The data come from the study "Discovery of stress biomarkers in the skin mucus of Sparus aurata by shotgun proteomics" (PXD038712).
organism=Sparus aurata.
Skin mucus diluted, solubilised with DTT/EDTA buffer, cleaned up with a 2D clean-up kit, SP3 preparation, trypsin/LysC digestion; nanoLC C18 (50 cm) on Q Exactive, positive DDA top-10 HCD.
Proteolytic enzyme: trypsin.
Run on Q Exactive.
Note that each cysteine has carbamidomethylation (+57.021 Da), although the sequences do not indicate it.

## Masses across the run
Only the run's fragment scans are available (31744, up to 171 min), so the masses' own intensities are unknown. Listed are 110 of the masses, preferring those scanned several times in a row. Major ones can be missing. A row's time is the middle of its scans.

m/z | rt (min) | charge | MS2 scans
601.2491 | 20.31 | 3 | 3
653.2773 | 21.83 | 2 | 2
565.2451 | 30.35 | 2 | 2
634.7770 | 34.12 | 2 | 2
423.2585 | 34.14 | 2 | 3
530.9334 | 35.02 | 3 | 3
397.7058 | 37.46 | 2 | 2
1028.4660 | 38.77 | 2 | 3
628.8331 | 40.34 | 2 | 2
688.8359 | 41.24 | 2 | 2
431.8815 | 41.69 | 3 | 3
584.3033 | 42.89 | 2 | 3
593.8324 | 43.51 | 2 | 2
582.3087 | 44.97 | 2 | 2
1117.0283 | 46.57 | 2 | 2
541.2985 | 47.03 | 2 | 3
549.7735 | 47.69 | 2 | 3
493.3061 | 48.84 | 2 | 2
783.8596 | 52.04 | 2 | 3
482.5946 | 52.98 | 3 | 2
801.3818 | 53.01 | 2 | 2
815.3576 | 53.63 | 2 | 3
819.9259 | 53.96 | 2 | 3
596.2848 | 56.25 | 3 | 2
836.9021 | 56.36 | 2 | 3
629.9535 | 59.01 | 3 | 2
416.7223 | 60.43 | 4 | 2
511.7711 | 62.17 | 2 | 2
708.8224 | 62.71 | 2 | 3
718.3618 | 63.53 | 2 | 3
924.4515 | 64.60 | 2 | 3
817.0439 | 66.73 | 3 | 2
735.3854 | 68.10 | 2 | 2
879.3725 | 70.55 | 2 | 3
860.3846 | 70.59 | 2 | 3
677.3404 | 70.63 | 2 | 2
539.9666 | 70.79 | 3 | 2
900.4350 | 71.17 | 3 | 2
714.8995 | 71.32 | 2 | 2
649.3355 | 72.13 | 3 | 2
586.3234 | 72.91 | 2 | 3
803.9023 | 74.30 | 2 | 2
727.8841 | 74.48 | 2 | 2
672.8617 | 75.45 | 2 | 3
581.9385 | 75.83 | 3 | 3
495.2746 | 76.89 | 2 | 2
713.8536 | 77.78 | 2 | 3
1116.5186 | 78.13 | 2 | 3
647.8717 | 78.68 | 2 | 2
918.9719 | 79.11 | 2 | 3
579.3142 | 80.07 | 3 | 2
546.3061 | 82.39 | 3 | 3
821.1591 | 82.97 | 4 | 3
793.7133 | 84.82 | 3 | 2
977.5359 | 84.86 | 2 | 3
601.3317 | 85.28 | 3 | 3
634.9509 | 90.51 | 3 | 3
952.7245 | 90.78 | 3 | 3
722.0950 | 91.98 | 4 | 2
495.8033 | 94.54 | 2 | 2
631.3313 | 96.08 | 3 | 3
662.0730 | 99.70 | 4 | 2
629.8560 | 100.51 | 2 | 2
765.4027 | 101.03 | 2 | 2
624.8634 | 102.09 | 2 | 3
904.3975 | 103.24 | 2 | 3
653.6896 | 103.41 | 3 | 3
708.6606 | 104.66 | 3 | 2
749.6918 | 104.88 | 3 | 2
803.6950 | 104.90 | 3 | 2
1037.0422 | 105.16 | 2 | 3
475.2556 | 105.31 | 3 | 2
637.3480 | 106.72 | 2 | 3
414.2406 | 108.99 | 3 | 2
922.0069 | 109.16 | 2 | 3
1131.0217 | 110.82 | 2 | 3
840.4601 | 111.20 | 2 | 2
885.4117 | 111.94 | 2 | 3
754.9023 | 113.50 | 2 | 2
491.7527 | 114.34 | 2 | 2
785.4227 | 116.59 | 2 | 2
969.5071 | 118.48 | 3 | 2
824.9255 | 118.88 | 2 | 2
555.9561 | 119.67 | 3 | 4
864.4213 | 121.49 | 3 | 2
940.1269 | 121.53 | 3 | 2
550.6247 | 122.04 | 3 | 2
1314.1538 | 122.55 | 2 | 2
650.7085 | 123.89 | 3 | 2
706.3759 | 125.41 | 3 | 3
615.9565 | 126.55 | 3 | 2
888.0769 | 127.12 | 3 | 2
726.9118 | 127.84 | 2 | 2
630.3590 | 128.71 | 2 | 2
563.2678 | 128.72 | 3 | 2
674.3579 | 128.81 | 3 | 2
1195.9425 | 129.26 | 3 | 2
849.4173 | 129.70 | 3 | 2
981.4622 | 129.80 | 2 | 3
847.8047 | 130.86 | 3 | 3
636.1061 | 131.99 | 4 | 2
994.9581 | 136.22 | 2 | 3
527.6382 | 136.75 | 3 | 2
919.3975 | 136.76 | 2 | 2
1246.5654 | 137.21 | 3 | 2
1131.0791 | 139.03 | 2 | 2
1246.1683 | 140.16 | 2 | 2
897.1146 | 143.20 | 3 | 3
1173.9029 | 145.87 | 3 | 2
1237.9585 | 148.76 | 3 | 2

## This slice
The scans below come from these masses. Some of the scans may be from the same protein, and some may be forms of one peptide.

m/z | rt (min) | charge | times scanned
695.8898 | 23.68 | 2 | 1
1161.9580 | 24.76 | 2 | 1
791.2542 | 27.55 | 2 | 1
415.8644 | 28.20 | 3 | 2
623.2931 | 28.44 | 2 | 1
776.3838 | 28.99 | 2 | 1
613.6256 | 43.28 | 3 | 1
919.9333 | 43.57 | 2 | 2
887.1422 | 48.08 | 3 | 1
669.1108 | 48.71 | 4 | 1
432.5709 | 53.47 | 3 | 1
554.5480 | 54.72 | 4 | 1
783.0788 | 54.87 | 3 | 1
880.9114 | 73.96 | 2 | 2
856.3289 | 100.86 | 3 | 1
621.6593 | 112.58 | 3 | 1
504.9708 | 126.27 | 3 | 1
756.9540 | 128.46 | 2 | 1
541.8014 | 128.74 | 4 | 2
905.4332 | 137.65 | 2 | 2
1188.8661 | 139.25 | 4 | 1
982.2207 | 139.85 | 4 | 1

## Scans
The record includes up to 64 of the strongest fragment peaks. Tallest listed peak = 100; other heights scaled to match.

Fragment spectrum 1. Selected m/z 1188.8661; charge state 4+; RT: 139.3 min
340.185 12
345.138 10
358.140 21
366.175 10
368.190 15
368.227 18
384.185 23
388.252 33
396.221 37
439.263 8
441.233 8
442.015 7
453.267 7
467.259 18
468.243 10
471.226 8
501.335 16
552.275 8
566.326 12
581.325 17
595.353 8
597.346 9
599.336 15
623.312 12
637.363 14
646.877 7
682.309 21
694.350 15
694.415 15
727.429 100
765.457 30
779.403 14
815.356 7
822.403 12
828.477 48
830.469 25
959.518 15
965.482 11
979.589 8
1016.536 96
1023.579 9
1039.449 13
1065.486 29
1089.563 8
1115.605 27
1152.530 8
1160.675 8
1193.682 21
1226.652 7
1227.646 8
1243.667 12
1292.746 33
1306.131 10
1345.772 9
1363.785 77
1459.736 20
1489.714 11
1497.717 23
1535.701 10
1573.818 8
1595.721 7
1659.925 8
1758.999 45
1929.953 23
Top hit: unassigned

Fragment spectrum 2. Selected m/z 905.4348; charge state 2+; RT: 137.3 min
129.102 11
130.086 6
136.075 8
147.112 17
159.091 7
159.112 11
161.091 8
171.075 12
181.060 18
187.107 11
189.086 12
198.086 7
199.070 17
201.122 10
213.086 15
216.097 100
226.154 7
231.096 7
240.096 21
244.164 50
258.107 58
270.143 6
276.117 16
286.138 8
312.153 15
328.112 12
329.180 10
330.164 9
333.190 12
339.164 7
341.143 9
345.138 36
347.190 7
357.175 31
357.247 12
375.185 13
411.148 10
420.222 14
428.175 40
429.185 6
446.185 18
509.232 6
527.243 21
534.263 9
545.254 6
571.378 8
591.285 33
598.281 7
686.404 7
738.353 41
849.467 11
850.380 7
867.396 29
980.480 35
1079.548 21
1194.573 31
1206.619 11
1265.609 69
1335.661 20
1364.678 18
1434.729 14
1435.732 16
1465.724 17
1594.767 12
Top hit: SQETVADVLEFGNSWK - almost certain, 99%
From: VWFD domain-containing protein (A0A671UB16)
Marked peaks:
b2	216.097
y11	1265.609
QE internal	258.107
y6	738.353
b4-H2O	428.175
b3	345.138
y8	980.480
y5	591.285
y10	1194.573
y7	867.396
y9	1079.548
QE-H2O internal	240.096
b5-H2O	527.243
b4	446.185
y12	1364.678
b2-NH3	199.070
y1	147.112
y13	1465.724
ET-H2O internal	213.086
ETV-H2O internal	312.153
y3	420.222
y2	333.190
b3-NH3	328.112
y14	1594.767
y1-H2O	129.102
TV internal	201.122
y4	534.263
ETV internal	330.164
VAD internal	286.138
ET internal	231.096
b2-H2O	198.086
b6-H2O	598.281
Imm-W	159.091
b5	545.254
y1-NH3	130.086

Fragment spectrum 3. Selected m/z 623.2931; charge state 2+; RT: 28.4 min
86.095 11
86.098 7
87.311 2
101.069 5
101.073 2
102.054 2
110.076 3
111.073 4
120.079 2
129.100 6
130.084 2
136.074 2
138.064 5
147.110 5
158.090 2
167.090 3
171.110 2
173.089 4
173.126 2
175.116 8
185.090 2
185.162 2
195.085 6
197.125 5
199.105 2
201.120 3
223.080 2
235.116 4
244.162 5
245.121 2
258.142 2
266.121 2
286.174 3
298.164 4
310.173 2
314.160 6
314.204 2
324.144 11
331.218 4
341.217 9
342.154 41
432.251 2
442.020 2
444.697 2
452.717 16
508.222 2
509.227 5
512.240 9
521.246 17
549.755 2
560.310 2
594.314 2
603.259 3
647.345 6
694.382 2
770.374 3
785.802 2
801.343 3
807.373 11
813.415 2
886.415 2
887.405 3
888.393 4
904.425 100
Top hit: FGHPCSQGISR - almost certain, 99%
From: VWFD domain-containing protein (A0A671UB16)
Marked peaks:
y8	904.425
b3	342.154
y9²⁺	521.246
y8²⁺	452.717
Imm-L/I	86.095
y7	807.373
b3-H2O	324.144
y9-H2O²⁺	512.240
y1	175.116
a3	314.160
y6	647.345
GH internal	195.085
Imm-Q	101.069
HP internal	235.116
y8-NH3	887.405
GH-CO internal	167.090
IS internal	201.120
IS-CO internal	173.126
y10²⁺	549.755
Imm-F	120.079
GI internal	171.110
y5	560.310
y8-H2O	886.415
y4	432.251
y2-NH3	245.121
GIS internal	258.142
y1-NH3	158.090

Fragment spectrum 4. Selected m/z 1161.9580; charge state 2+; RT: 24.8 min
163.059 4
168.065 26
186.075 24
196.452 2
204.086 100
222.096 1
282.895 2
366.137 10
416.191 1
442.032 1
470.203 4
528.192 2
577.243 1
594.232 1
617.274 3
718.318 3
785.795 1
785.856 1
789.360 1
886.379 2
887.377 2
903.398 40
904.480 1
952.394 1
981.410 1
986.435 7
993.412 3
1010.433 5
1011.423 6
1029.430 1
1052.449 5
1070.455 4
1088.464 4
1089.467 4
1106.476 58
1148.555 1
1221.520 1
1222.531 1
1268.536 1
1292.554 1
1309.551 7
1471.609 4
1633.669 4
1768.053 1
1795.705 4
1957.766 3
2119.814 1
Top hit: N[Glycan:HexNAc3Hex5]ATFCYK - highly likely, 90%
From: VWFD domain-containing protein (A0A671UB16)
Marked peaks:
oxonium HexNAc	204.086
Y1	1106.476
Y0	903.398
oxonium HexNAc-2H2O	168.065
oxonium HexNAc-H2O	186.075
oxonium HexHexNAc	366.137
Y2	1309.551
Y3	1471.609
y3	470.203
Y5	1795.705
Y4	1633.669
y5	718.318
y4	617.274
oxonium Hex2HexNAc	528.192
b5	594.232
y6	789.360
b4-H2O	416.191

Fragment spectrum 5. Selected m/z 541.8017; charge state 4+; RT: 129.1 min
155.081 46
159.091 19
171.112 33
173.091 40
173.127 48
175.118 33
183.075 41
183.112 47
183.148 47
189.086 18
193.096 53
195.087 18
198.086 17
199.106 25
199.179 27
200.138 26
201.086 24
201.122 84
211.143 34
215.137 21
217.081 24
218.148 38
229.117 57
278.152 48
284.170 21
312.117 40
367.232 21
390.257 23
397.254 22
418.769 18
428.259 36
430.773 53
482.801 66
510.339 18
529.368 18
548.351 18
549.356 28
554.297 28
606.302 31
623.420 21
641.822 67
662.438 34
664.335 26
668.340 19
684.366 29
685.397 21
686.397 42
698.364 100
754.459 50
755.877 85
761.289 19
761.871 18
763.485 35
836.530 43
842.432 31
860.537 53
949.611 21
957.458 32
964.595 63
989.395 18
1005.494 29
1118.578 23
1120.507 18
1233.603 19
Top hit: ISEAKDDDVELLGHLLVVAK - highly likely, 90%
From: Histidine triad nucleotide binding protein 2 (HINT2, A0A671UHA4)
Marked peaks:
b2	201.122
a2	173.127
b2-H2O	183.112
y8	836.530
y2	218.148
y19³⁺	684.366
y2-H2O	200.138
y7²⁺	390.257
y9	949.611
b14²⁺	761.871
y8²⁺	418.769
y5	529.368

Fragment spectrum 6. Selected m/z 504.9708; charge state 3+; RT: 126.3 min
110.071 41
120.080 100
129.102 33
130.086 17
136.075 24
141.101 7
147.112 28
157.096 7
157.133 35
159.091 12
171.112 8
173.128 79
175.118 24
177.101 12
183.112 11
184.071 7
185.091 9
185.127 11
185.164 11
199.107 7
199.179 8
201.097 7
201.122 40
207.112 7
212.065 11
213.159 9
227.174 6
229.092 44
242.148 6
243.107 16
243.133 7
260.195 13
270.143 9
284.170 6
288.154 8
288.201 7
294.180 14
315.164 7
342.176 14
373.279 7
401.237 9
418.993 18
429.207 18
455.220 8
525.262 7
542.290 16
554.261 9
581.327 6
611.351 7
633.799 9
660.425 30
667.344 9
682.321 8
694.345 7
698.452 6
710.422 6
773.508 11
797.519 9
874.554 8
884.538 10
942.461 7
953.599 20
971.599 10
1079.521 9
Top hit: TVNNIPTISSIILK - almost certain, 99%
From: VWFD domain-containing protein (A0A671UB16)
Marked peaks:
a2	173.128
b2	201.122
y1-H2O	129.102
y6	660.425
y1	147.112
y9-H2O	953.599
b4	429.207
y1-NH3	130.086
b5	542.290
NNI internal	342.176
y2	260.195
b2-H2O	183.112
y7	773.508
y9	971.599
ISSI internal	401.237
ISS-H2O internal	270.143
y8	874.554
ISS internal	288.154
y3	373.279
b5-NH3	525.262
b3	315.164

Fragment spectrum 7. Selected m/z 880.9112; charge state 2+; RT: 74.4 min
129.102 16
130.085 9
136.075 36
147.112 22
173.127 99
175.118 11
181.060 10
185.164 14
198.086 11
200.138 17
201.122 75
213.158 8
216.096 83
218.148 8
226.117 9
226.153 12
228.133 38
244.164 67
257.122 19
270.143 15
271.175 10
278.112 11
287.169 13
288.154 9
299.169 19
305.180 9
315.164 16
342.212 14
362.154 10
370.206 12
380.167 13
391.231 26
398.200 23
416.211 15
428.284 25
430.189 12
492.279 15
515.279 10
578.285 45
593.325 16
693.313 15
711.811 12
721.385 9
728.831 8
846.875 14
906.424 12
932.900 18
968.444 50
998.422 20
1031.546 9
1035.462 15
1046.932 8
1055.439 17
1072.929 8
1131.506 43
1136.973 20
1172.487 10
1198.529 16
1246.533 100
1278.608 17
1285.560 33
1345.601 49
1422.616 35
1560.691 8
Top hit: SLSQVDYSCQTTFPK - almost certain, 99%
From: VWFD domain-containing protein (A0A671UB16)
Marked peaks:
y10	1246.533
a2	173.127
SQ internal	216.096
b2	201.122
y2	244.164
y8	968.444
y11	1345.601
y9	1131.506
Imm-Y	136.075
y3	391.231
b4-H2O	398.200
y1	147.112
y1-H2O	129.102
SQV internal	315.164
y5	593.325
b4	416.211
y4	492.279
b3-H2O	270.143
SQVD internal	430.189
y2-H2O	226.153
SQ-H2O internal	198.086
b5	515.279
y6	721.385
y1-NH3	130.085
b3	288.154
y13	1560.691
Likely interfering peptide: GGIAAYNMGDGNVHSYENVDGSTTGR (3+), giving y1 175.118, b3 228.133, b4 299.169, b5 370.206, y6 578.285, y7 693.313, y9 906.424, y10 1035.462, y11 1198.529, y12 1285.560, y13 1422.616

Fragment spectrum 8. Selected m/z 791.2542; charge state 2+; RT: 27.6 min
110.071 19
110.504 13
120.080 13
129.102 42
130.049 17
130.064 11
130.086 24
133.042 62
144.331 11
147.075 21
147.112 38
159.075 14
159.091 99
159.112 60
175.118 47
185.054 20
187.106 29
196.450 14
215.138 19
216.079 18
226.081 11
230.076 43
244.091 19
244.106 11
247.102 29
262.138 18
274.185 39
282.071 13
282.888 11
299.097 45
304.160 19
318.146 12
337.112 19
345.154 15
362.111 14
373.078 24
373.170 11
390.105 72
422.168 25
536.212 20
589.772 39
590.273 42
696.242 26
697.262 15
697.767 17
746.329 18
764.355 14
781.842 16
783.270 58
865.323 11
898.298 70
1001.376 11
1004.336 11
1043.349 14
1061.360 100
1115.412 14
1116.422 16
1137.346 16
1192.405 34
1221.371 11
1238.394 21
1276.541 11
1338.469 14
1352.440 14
Top hit: DNCMYDSCNCDK - almost certain, 99%
From: VWFD domain-containing protein (A0A671UB16)
Marked peaks:
y8	1061.360
b3	390.105
y7	898.298
Imm-C(cam)	133.042
y6	783.270
b2	230.076
y1-H2O	129.102
y1	147.112
y9	1192.405
y5	696.242
y3	422.168
b3-NH3	373.078
y1-NH3	130.086
y4	536.212
y2	262.138
y10	1352.440
a3	362.111
y8-H2O	1043.349

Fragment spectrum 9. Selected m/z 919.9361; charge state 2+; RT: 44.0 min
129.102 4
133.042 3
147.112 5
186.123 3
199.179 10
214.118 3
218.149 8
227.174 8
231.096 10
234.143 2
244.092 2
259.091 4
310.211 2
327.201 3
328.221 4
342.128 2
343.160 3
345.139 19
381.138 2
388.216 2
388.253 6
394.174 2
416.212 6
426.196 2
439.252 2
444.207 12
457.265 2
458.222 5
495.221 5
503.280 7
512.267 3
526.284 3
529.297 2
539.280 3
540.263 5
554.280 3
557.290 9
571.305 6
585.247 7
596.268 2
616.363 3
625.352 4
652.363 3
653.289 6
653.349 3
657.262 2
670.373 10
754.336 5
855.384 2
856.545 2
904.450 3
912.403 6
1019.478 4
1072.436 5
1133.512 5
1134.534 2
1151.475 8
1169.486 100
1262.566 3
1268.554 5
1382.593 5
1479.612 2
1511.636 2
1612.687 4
Top hit: IITENVPCGTTGTTCSK - almost certain, 99%
From: VWFD domain-containing protein (A0A671UB16)
Marked peaks:
y11	1169.486
TEN internal	345.139
TENV internal	444.207
a2	199.179
TE internal	231.096
b6	670.373
y11-H2O	1151.475
b2	227.174
y11²⁺	585.247
y9	912.403
y6	653.289
b5	571.305
y7	754.336
y12	1268.554
y4	495.221
y13	1382.593
y10	1072.436
y1	147.112
ITEN internal	458.222
b3	328.221
y1-H2O	129.102
y15	1612.687
b6-NH3	653.349
Imm-C(cam)	133.042
NV-CO internal	186.123
b6-H2O	652.363
NV internal	214.118
ENV internal	343.160
b5-NH3	554.280
y3	394.174
EN internal	244.092
y5	596.268
y8	855.384
b4-H2O	439.252
b4	457.265
y2	234.143
b3-H2O	310.211
y14	1511.636

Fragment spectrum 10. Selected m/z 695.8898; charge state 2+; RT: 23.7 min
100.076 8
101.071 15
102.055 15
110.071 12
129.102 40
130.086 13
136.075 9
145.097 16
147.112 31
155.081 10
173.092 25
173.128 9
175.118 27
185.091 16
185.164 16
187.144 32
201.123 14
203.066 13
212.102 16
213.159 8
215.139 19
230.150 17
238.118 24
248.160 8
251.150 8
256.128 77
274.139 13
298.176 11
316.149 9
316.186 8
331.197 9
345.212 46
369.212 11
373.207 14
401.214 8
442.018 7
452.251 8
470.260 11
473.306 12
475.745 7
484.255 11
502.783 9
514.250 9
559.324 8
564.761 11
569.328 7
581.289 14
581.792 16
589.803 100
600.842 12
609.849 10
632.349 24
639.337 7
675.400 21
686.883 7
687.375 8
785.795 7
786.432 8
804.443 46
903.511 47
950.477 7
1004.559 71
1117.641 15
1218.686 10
Top hit: ATTLTVETTKPTK - almost certain, 99%
From: VWFD domain-containing protein (A0A671UB16)
Marked peaks:
b3-H2O	256.128
y9	1004.559
y8	903.511
y7	804.443
y3	345.212
y1-H2O	129.102
TL-CO internal	187.144
y1	147.112
b2	173.092
y6	675.400
TL internal	215.139
y2-H2O	230.150
a2	145.097
y10	1117.641
Imm-E	102.055
TV internal	201.123
y1-NH3	130.086
b3	274.139
y4	473.306
y11-H2O²⁺	600.842
b4-H2O	369.212
TTL-H2O internal	298.176
b5-H2O	470.260
b2-H2O	155.081
y11²⁺	609.849
y11	1218.686
TV-CO internal	173.128
TTK internal	331.197
y9²⁺	502.783
y10²⁺	559.324
y2	248.160
TTL internal	316.186
y7-H2O	786.432
parent-NH3²⁺	687.375
parent-H2O²⁺	686.883
b6-H2O	569.328

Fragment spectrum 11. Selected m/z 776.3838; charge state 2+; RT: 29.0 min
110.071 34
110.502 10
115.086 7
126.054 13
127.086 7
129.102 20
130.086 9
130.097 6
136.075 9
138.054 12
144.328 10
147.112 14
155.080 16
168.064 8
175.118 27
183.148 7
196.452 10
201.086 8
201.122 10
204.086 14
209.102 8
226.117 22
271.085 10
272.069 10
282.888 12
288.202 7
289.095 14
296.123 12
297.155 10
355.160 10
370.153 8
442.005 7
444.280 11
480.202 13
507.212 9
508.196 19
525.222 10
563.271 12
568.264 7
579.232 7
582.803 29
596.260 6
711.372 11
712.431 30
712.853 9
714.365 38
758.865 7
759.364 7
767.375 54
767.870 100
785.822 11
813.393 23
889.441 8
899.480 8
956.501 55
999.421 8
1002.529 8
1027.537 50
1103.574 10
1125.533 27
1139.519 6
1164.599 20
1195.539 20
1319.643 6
Top hit: QCVHAGGKPQQWR - almost certain, 99%
From: VWFD domain-containing protein (A0A671UB16)
Marked peaks:
parent-NH3²⁺	767.870
y8	956.501
parent-H2O²⁺	767.375
y9	1027.537
y5	714.365
Imm-H	110.071
y10²⁺	582.803
y1	175.118
y10	1164.599
b4-NH3	508.196
b2	289.095
b2-H2O	271.085
b4	525.222
b2-NH3	272.069
b4-H2O	507.212
HA internal	209.102
b3-H2O	370.153
y7	899.480
a5	568.264
b5-NH3	579.232
b5	596.260
Likely interfering peptide: GPAEPVSACSSCVTK (2+), giving y1 147.112, b2 155.080, b3 226.117, b4 355.160, y9 999.421, y11 1195.539

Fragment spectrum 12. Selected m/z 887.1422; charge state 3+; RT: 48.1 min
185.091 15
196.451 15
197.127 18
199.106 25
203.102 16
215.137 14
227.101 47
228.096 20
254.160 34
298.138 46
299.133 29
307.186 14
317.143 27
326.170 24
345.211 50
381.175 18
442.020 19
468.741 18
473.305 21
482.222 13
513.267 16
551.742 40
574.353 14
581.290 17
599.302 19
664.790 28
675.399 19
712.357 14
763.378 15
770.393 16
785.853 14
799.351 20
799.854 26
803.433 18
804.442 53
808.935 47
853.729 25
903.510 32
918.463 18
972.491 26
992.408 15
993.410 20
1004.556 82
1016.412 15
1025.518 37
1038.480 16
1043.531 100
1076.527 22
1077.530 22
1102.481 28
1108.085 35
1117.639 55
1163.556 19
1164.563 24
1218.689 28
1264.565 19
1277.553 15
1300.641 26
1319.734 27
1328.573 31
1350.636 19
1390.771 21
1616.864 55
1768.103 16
Relative to scan 10, the neutral mass is about 1268.64 Da heavier. Recurring here: scan 10's y3, y4, y6, y7, y8, y9, y10 and y11.
Top hit: GSTAKPVQ[Deamidated]TTAPEATTLTVETTKPTK - highly likely, 95%
From: VWFD domain-containing protein (A0A671UB16)
Marked peaks:
b11	1043.531
y9	1004.556
y10	1117.639
y15	1616.864
y7	804.442
y3	345.211
PE internal	227.101
y15²⁺	808.935
APE internal	298.138
b11-H2O	1025.518
y21²⁺	1108.085
y8	903.510
b4-H2O	299.133
y11	1218.689
y12	1319.734
b4	317.143
b10	972.491
PT internal	199.106
PVQ[Deamidated] internal	326.170
y4	473.305
y13	1390.771
b3-H2O	228.096
y6	675.399
PVQ[Deamidated]TTA internal	599.302
PV internal	197.127
b8	770.393
b11-H2O²⁺	513.267
TT internal	203.102
TT-H2O internal	185.091
y5	574.353
b15-H2O²⁺	712.357
TL internal	215.137

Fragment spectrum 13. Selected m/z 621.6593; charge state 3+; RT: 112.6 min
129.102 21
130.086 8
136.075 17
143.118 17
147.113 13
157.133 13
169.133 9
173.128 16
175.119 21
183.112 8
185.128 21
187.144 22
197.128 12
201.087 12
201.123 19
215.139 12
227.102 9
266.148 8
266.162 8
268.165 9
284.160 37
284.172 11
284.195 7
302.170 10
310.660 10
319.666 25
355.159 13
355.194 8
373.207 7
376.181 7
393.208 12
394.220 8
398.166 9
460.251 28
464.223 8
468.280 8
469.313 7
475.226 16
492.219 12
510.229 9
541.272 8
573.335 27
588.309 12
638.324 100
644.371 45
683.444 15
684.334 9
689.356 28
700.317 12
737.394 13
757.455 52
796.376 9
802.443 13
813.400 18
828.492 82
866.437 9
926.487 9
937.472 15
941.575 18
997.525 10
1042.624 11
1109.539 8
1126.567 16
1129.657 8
Top hit: NPFFHGIIAEVPEQHK - almost certain, 99%
From: Spermidine/spermine N1-acetyltransferase family member 2 (SAT2, A0A671VM17)
Marked peaks:
y5	638.324
y5²⁺	319.666
y1-H2O	129.102
b7	813.400
b10	1126.567
y8	937.472
y6	737.394
PEQ internal	355.159
y1	147.113
b6	700.317
PEQH internal	492.219
y2	284.172
b9	997.525
y5-H2O²⁺	310.660
b8	926.487
y7	866.437
b7-NH3	796.376
y4	541.272
y3-H2O	394.220
y1-NH3	130.086
y2-H2O	266.162
b10-NH3	1109.539
GII internal	284.195
Likely interfering peptide: LSTIALALGVER (2+), giving y1 175.119, b2 201.123, b3 302.170, y4 460.251, y5 573.335, y6 644.371, y7 757.455, y8 828.492, y9 941.575, y10 1042.624, y11 1129.657

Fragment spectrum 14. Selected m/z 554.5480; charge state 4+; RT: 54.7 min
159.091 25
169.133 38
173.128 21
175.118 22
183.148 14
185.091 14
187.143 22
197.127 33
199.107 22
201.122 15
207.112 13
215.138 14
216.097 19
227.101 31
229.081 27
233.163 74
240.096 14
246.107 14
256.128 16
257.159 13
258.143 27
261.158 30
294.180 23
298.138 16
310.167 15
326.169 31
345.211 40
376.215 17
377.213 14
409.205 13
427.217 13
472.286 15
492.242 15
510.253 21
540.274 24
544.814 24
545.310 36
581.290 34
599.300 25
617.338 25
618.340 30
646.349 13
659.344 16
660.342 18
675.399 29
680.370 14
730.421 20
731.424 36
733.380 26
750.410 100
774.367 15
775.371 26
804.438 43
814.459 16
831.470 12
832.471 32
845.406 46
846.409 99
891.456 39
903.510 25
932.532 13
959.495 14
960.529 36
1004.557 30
Against scan 10, the neutral mass is about 824.40 Da heavier. Shared peaks include scan 10's y3, y6, y7, y8 and y9.
Top hit: PVETTAPEATTLTVETTKPTK - highly likely, 90%
From: VWFD domain-containing protein (A0A671UB16)
Marked peaks:
y7	804.438
y3	345.211
a2	169.133
b6-H2O	581.290
b2	197.127
b3	326.169
y9	1004.557
y6	675.399
b6	599.300
y8	903.510
b5-H2O	510.253
APE internal	298.138
b4	427.217
b4-H2O	409.205

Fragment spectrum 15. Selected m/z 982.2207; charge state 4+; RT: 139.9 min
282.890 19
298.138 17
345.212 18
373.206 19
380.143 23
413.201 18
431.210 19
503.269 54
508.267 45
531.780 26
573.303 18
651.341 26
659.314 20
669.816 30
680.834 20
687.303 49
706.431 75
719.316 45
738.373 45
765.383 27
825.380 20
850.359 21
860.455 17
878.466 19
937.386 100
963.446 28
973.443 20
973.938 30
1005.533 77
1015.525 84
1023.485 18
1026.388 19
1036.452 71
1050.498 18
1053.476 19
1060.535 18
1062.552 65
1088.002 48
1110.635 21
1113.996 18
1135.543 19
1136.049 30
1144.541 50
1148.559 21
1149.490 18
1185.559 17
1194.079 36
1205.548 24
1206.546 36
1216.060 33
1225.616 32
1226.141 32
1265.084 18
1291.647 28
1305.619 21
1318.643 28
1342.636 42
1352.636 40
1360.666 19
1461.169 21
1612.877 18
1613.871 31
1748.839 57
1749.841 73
Top hit: EHGTQLVLTSDPMEAAHGSNVLVTDTWVSMGQEEEK - highly likely, 90%
From: ornithine carbamoyltransferase (OTC, A0A671VL63)
Marked peaks:
y8	937.386
y9	1036.452
b22²⁺	1144.541
b21²⁺	1088.002
y6	719.316
b26²⁺	1352.636
b23²⁺	1194.079
b22-H2O²⁺+i	1136.049
b7	765.383
y7	850.359
b22-H2O²⁺	1135.543
b8	878.466
b23-NH3²⁺	1185.559
b8-H2O	860.455

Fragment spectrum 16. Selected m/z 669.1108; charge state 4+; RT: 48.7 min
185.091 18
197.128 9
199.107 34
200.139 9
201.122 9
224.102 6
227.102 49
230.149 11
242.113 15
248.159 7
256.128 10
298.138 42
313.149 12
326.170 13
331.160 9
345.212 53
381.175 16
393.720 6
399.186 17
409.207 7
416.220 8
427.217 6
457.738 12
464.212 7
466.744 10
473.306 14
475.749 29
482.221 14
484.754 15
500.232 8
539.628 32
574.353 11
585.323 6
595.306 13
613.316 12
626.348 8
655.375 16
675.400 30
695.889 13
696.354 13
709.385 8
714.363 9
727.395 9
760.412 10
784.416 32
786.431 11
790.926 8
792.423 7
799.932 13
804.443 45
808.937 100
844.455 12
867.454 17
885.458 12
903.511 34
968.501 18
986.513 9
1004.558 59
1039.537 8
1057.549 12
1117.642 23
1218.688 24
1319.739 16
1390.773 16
Against scan 14, the neutral mass is about 458.25 Da heavier. Shared peaks include scan 14's y3, y6, y7, y8 and y9. Shifted by that mass: scan 14's b2 to 655.375 (b7 here), b3 to 784.416 (b8 here), b4 to 885.458 (b9 here), b6 to 1057.549 (b11 here).
Top hit: GTTAKPVETTAPEATTLTVETTKPTK - almost certain, 99%
From: VWFD domain-containing protein (A0A671UB16)
Marked peaks:
y15²⁺	808.937
y9	1004.558
y3	345.212
PE internal	227.102
y7	804.443
APE internal	298.138
y8	903.511
PT internal	199.107
y15³⁺	539.628
b8	784.416
y6	675.400
y11	1218.688
y10	1117.642
b10-H2O	968.501
TAPE internal	399.186
b9-H2O	867.454
b7	655.375
y12	1319.739
y13	1390.773
b10-H2O²⁺	484.754
b3-H2O	242.113
y4	473.306
y15-H2O²⁺	799.932
y13²⁺	695.889
PVE internal	326.170
PEATTL internal	613.316
b11	1057.549
b4-H2O	313.149
y16²⁺	844.455
b9	885.458
y7-H2O	786.431
y5	574.353
y2-H2O	230.149
y14²⁺	760.412
AK internal	200.139
PV internal	197.128
b4	331.160
b10	986.513
TV internal	201.122
b11-H2O	1039.537
PEATT internal	500.232
y2	248.159
PVET internal	427.217
y7-H2O²⁺	393.720

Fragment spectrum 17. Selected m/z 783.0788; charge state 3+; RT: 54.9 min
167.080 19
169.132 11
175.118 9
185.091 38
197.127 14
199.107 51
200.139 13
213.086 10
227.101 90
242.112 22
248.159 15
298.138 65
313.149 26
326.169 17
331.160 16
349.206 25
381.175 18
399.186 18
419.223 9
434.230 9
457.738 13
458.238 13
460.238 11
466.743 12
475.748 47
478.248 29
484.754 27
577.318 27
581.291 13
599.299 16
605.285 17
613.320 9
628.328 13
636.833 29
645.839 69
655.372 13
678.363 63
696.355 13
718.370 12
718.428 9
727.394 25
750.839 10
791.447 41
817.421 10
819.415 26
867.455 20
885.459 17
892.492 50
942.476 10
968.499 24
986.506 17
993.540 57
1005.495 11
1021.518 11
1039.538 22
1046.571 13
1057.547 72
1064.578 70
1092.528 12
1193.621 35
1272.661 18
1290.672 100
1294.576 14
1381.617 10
Relative to scan 16, the neutral mass is about 326.20 Da lighter. Recurring here: scan 16's b4, b7, b9, b10, b11 and y2. Shifted by that mass: scan 16's y6 to 349.206 (y3 here), y7 to 478.248 (y4 here), y8 to 577.318 (y5 here), y9 to 678.363 (y6 here), y10 to 791.447 (y7 here).
Top hit: GTTAKPVETTAPEATTLTVETTK - almost certain, 99%
From: VWFD domain-containing protein (A0A671UB16)
Marked peaks:
y12	1290.672
PE internal	227.101
b11	1057.547
y10	1064.578
y12²⁺	645.839
APE internal	298.138
y6	678.363
y9	993.540
PE-CO internal	199.107
y8	892.492
y7	791.447
y11	1193.621
y12-H2O²⁺	636.833
y4	478.248
y5	577.318
b10-H2O²⁺	484.754
b4-H2O	313.149
y3	349.206
b10-H2O	968.499
b3-H2O	242.112
b11-H2O	1039.538
b9-H2O	867.455
TAPE internal	399.186
y12-H2O	1272.661
PVE internal	326.169
b9	885.459
b10	986.506
PVETTA internal	599.299
b4	331.160
y2	248.159
PV internal	197.127
y10-H2O	1046.571
AK internal	200.139
b7	655.372
y4-H2O	460.238
PV-CO internal	169.132
PEATTL internal	613.320
b9-H2O²⁺	434.230

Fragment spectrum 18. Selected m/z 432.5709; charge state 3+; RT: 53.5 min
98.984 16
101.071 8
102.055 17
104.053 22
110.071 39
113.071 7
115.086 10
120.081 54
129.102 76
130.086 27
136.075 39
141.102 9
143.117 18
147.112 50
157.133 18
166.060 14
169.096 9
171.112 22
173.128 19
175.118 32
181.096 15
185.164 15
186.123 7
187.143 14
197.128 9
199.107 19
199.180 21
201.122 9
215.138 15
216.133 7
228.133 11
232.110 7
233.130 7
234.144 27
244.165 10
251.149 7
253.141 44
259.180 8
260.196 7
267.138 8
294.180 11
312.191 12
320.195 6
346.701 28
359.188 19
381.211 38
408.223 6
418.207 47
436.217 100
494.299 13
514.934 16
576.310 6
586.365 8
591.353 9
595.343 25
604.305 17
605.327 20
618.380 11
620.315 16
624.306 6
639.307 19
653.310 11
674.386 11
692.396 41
Top hit: KYGSPAPTIFSK - almost certain, 99%
From: Histidine triad nucleotide binding protein 2 (HINT2, A0A671UHA4)
Marked peaks:
b4	436.217
y1-H2O	129.102
Imm-F	120.081
y1	147.112
b4-H2O	418.207
y6	692.396
Imm-Y	136.075
y3	381.211
y6²⁺	346.701
y1-NH3	130.086
y2	234.144
y5	595.343
PT-CO internal	171.112
PT internal	199.107
b6	604.305
TI internal	215.138
PT-H2O internal	181.096
TI-CO internal	187.143
y4	494.299
PTI internal	312.191
y6-H2O	674.386
PTI-H2O internal	294.180
PA-CO internal	141.102
TI-H2O internal	197.128
PA internal	169.096
b5²⁺	267.138
y2-H2O	216.133
a4	408.223
a6	576.310

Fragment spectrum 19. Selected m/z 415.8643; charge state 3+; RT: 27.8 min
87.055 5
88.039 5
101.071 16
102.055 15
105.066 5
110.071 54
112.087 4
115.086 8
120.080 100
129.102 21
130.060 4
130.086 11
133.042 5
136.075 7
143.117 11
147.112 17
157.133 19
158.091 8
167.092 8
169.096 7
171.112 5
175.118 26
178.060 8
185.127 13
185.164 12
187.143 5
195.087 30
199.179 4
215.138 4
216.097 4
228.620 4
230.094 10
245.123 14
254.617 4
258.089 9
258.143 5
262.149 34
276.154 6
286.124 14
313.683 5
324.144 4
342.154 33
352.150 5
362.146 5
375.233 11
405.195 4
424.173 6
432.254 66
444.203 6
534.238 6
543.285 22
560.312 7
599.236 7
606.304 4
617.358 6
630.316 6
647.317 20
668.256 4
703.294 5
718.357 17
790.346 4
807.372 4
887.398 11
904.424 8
The same neutral mass as scan 3, in a different charge state. Shared peaks include that scan's b3, y1, y4, y5, y7 and y8.
Top hit: FGHPCSQGISR - almost certain, 99%
From: VWFD domain-containing protein (A0A671UB16)
Marked peaks:
Imm-F	120.080
y4	432.254
Imm-H	110.071
y2	262.149
b3	342.154
GH internal	195.087
y1	175.118
y5-NH3	543.285
Imm-Q	101.071
y2-NH3	245.123
GI-CO internal	143.117
y3	375.233
y8-NH3	887.398
PC-CO internal	230.094
PC internal	258.089
y8	904.424
GH-CO internal	167.092
y1-NH3	158.091
y5	560.312
b5	599.236
y6-NH3	630.316
y8-NH3²⁺	444.203
GIS internal	258.143
GI internal	171.112
Imm-C(cam)	133.042
b6-H2O	668.256
y7	807.372
Imm-R-NH3	112.087
y7-NH3	790.346
SQ internal	216.097
b3-H2O	324.144

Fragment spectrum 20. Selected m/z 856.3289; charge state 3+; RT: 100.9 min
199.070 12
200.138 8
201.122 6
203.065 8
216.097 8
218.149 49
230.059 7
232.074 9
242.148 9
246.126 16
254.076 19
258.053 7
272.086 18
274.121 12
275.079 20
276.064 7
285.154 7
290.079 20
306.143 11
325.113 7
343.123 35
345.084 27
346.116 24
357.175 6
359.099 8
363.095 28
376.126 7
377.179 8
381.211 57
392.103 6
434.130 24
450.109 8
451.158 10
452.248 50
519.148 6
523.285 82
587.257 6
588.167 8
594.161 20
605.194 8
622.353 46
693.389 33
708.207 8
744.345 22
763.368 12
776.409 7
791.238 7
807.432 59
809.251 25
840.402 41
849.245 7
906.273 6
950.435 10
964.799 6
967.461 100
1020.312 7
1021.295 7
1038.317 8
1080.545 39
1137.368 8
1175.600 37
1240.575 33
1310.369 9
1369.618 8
Top hit: DSCACNTGGDCECLCNAVAAYAK - almost certain, 99%
From: VWFD domain-containing protein (A0A671UB16)
Marked peaks:
y9	967.461
y5	523.285
y8	807.432
y3	381.211
y4	452.248
y2	218.149
y6	622.353
y10	1080.545
y11	1240.575
y7	693.389
b3	363.095
b3-H2O	345.084
b7	809.251
b4	434.130
ACN internal	346.116
CN internal	275.079
CE internal	290.079
b5	594.161
CL-CO internal	246.126
CL internal	274.121
AAY internal	306.143
y9-NH3	950.435
b12-NH3	1310.369
CA internal	232.074
AVA internal	242.148
NT internal	216.097
y2-H2O	200.138
b2	203.065
b6	708.207
y12	1369.618
b10	1038.317
AAYA internal	377.179
CEC internal	450.109
NAV internal	285.154
b10-NH3	1021.295
b8-NH3	849.245
b7-H2O	791.238
CNT internal	376.126
DC internal	276.064
b10-H2O	1020.312
b9-NH3	906.273
y2-NH3	201.122
CAC internal	392.103

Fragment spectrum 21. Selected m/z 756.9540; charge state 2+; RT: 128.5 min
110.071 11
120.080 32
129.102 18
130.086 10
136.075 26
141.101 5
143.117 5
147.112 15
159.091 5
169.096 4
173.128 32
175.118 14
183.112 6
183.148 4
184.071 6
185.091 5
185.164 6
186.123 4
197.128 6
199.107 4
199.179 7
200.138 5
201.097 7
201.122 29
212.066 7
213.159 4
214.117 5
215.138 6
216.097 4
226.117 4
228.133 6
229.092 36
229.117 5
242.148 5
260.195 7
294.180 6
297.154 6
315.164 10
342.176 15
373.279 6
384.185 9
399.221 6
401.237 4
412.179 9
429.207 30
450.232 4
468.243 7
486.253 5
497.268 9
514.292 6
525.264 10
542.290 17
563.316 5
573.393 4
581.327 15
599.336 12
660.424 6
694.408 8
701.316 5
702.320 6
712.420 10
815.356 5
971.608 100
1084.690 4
The same neutral mass as scan 6, at another charge, but 2 min later. Shared peaks include scan 6's b3, b4, b5, y1, y2, y3, y6 and y9.
Top hit: TVNNIPTISSIILK - almost certain, 99%
From: VWFD domain-containing protein (A0A671UB16)
Marked peaks:
y9	971.608
NN internal	229.092
a2	173.128
b4	429.207
b2	201.122
y1-H2O	129.102
b5	542.290
y1	147.112
NNI internal	342.176
PTISSI internal	599.336
y1-NH3	130.086
b3	315.164
b5-NH3	525.264
b4-NH3	412.179
y2	260.195
NN-CO internal	201.097
PTIS internal	399.221
b3-H2O	297.154
a5	514.292
y6	660.424
y3	373.279
TI-H2O internal	197.128
TI internal	215.138
NI internal	228.133
b2-H2O	183.112
VN internal	214.117
PTISS internal	486.253
NI-CO internal	200.138
ISSI internal	401.237
PT internal	199.107
y10	1084.690
y5	573.393
VN-CO internal	186.123

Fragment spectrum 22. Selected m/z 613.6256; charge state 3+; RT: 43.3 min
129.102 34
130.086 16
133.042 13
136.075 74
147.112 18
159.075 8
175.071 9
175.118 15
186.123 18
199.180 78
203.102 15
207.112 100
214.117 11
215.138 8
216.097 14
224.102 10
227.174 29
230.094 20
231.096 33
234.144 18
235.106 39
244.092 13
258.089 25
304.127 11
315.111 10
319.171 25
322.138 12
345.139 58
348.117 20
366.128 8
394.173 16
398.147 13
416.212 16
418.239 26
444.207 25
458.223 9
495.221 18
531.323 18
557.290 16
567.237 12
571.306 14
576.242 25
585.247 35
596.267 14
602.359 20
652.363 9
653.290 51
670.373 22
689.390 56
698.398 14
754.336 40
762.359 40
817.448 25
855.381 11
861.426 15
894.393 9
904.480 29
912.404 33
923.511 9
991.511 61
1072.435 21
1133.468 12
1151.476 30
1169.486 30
The same neutral mass as scan 9, at another charge. The peaks in common include scan 9's y5, y6, y7, y8, y9, y10, y11 and y11²⁺.
Top hit: IITENVPCGTTGTTCSK - almost certain, 99%
From: VWFD domain-containing protein (A0A671UB16)
Marked peaks:
a2	199.180
TEN internal	345.139
y6	653.290
y7	754.336
y11²⁺	585.247
y1-H2O	129.102
y9	912.404
y11	1169.486
y11-H2O	1151.476
b2	227.174
TENV internal	444.207
y11-H2O²⁺	576.242
b6	670.373
y10	1072.435
y2	234.144
y1	147.112
y4	495.221
y3	394.173
y1-NH3	130.086
y5	596.267
b5	571.306
Imm-C(cam)	133.042
y8	855.381
PCG internal	315.111
y9-H2O	894.393
b6-H2O	652.363
ITEN internal	458.223
Likely interfering peptide: SFSSQSAIVGSR (2+), giving y1 175.118, b2 235.106, y3 319.171, b3 322.138, y4 418.239, y5 531.323, y6 602.359, y7 689.390, y8 817.448, y9 904.480, y10 991.511

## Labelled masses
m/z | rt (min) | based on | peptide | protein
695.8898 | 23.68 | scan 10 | ATTLTVETTKPTK | VWFD domain-containing protein (A0A671UB16)
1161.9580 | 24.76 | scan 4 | N[Glycan:HexNAc3Hex5]ATFCYK | VWFD domain-containing protein (A0A671UB16)
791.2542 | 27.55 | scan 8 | DNCMYDSCNCDK | VWFD domain-containing protein (A0A671UB16)
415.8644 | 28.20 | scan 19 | FGHPCSQGISR | VWFD domain-containing protein (A0A671UB16)
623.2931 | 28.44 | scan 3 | FGHPCSQGISR | VWFD domain-containing protein (A0A671UB16)
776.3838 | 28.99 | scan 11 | QCVHAGGKPQQWR | VWFD domain-containing protein (A0A671UB16)
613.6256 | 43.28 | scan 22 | IITENVPCGTTGTTCSK | VWFD domain-containing protein (A0A671UB16)
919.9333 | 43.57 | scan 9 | IITENVPCGTTGTTCSK | VWFD domain-containing protein (A0A671UB16)
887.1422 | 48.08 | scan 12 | GSTAKPVQ[Deamidated]TTAPEATTLTVETTKPTK | VWFD domain-containing protein (A0A671UB16)
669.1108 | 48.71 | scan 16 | GTTAKPVETTAPEATTLTVETTKPTK | VWFD domain-containing protein (A0A671UB16)
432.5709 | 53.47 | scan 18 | KYGSPAPTIFSK | HINT2
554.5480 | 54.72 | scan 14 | PVETTAPEATTLTVETTKPTK | VWFD domain-containing protein (A0A671UB16)
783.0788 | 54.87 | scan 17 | GTTAKPVETTAPEATTLTVETTK | VWFD domain-containing protein (A0A671UB16)
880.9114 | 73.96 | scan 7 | SLSQVDYSCQTTFPK | VWFD domain-containing protein (A0A671UB16)
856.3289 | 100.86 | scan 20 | DSCACNTGGDCECLCNAVAAYAK | VWFD domain-containing protein (A0A671UB16)
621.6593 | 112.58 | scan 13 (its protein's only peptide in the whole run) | NPFFHGIIAEVPEQHK | SAT2 (rests on one peptide)
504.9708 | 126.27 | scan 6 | TVNNIPTISSIILK | VWFD domain-containing protein (A0A671UB16)
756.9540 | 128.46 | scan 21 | TVNNIPTISSIILK | VWFD domain-containing protein (A0A671UB16)
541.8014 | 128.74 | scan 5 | ISEAKDDDVELLGHLLVVAK | HINT2
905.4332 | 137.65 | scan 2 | SQETVADVLEFGNSWK | VWFD domain-containing protein (A0A671UB16)
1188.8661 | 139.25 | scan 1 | not assigned | -
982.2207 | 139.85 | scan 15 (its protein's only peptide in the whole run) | EHGTQLVLTSDPMEAAHGSNVLVTDTWVSMGQEEEK | OTC (rests on one peptide)

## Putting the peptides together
- Scans 2, 3, 4, 6, 7, 8, 9, 10, 11, 12, 14, 16, 17, 19, 20, 21 and 22: 14 peptides of VWFD domain-containing protein (A0A671UB16). These scans cover residues 80-93, 216-235, 495-505, 537-548, 604-618, 827-843, 926-941, 997-1019, 1255-1280 and 1413-1438 of its 1468 residues.
- Scans 5 and 18: 2 peptides of Histidine triad nucleotide binding protein 2 (HINT2, A0A671UHA4). These scans cover residues 48-59 and 101-120 of its 164 residues.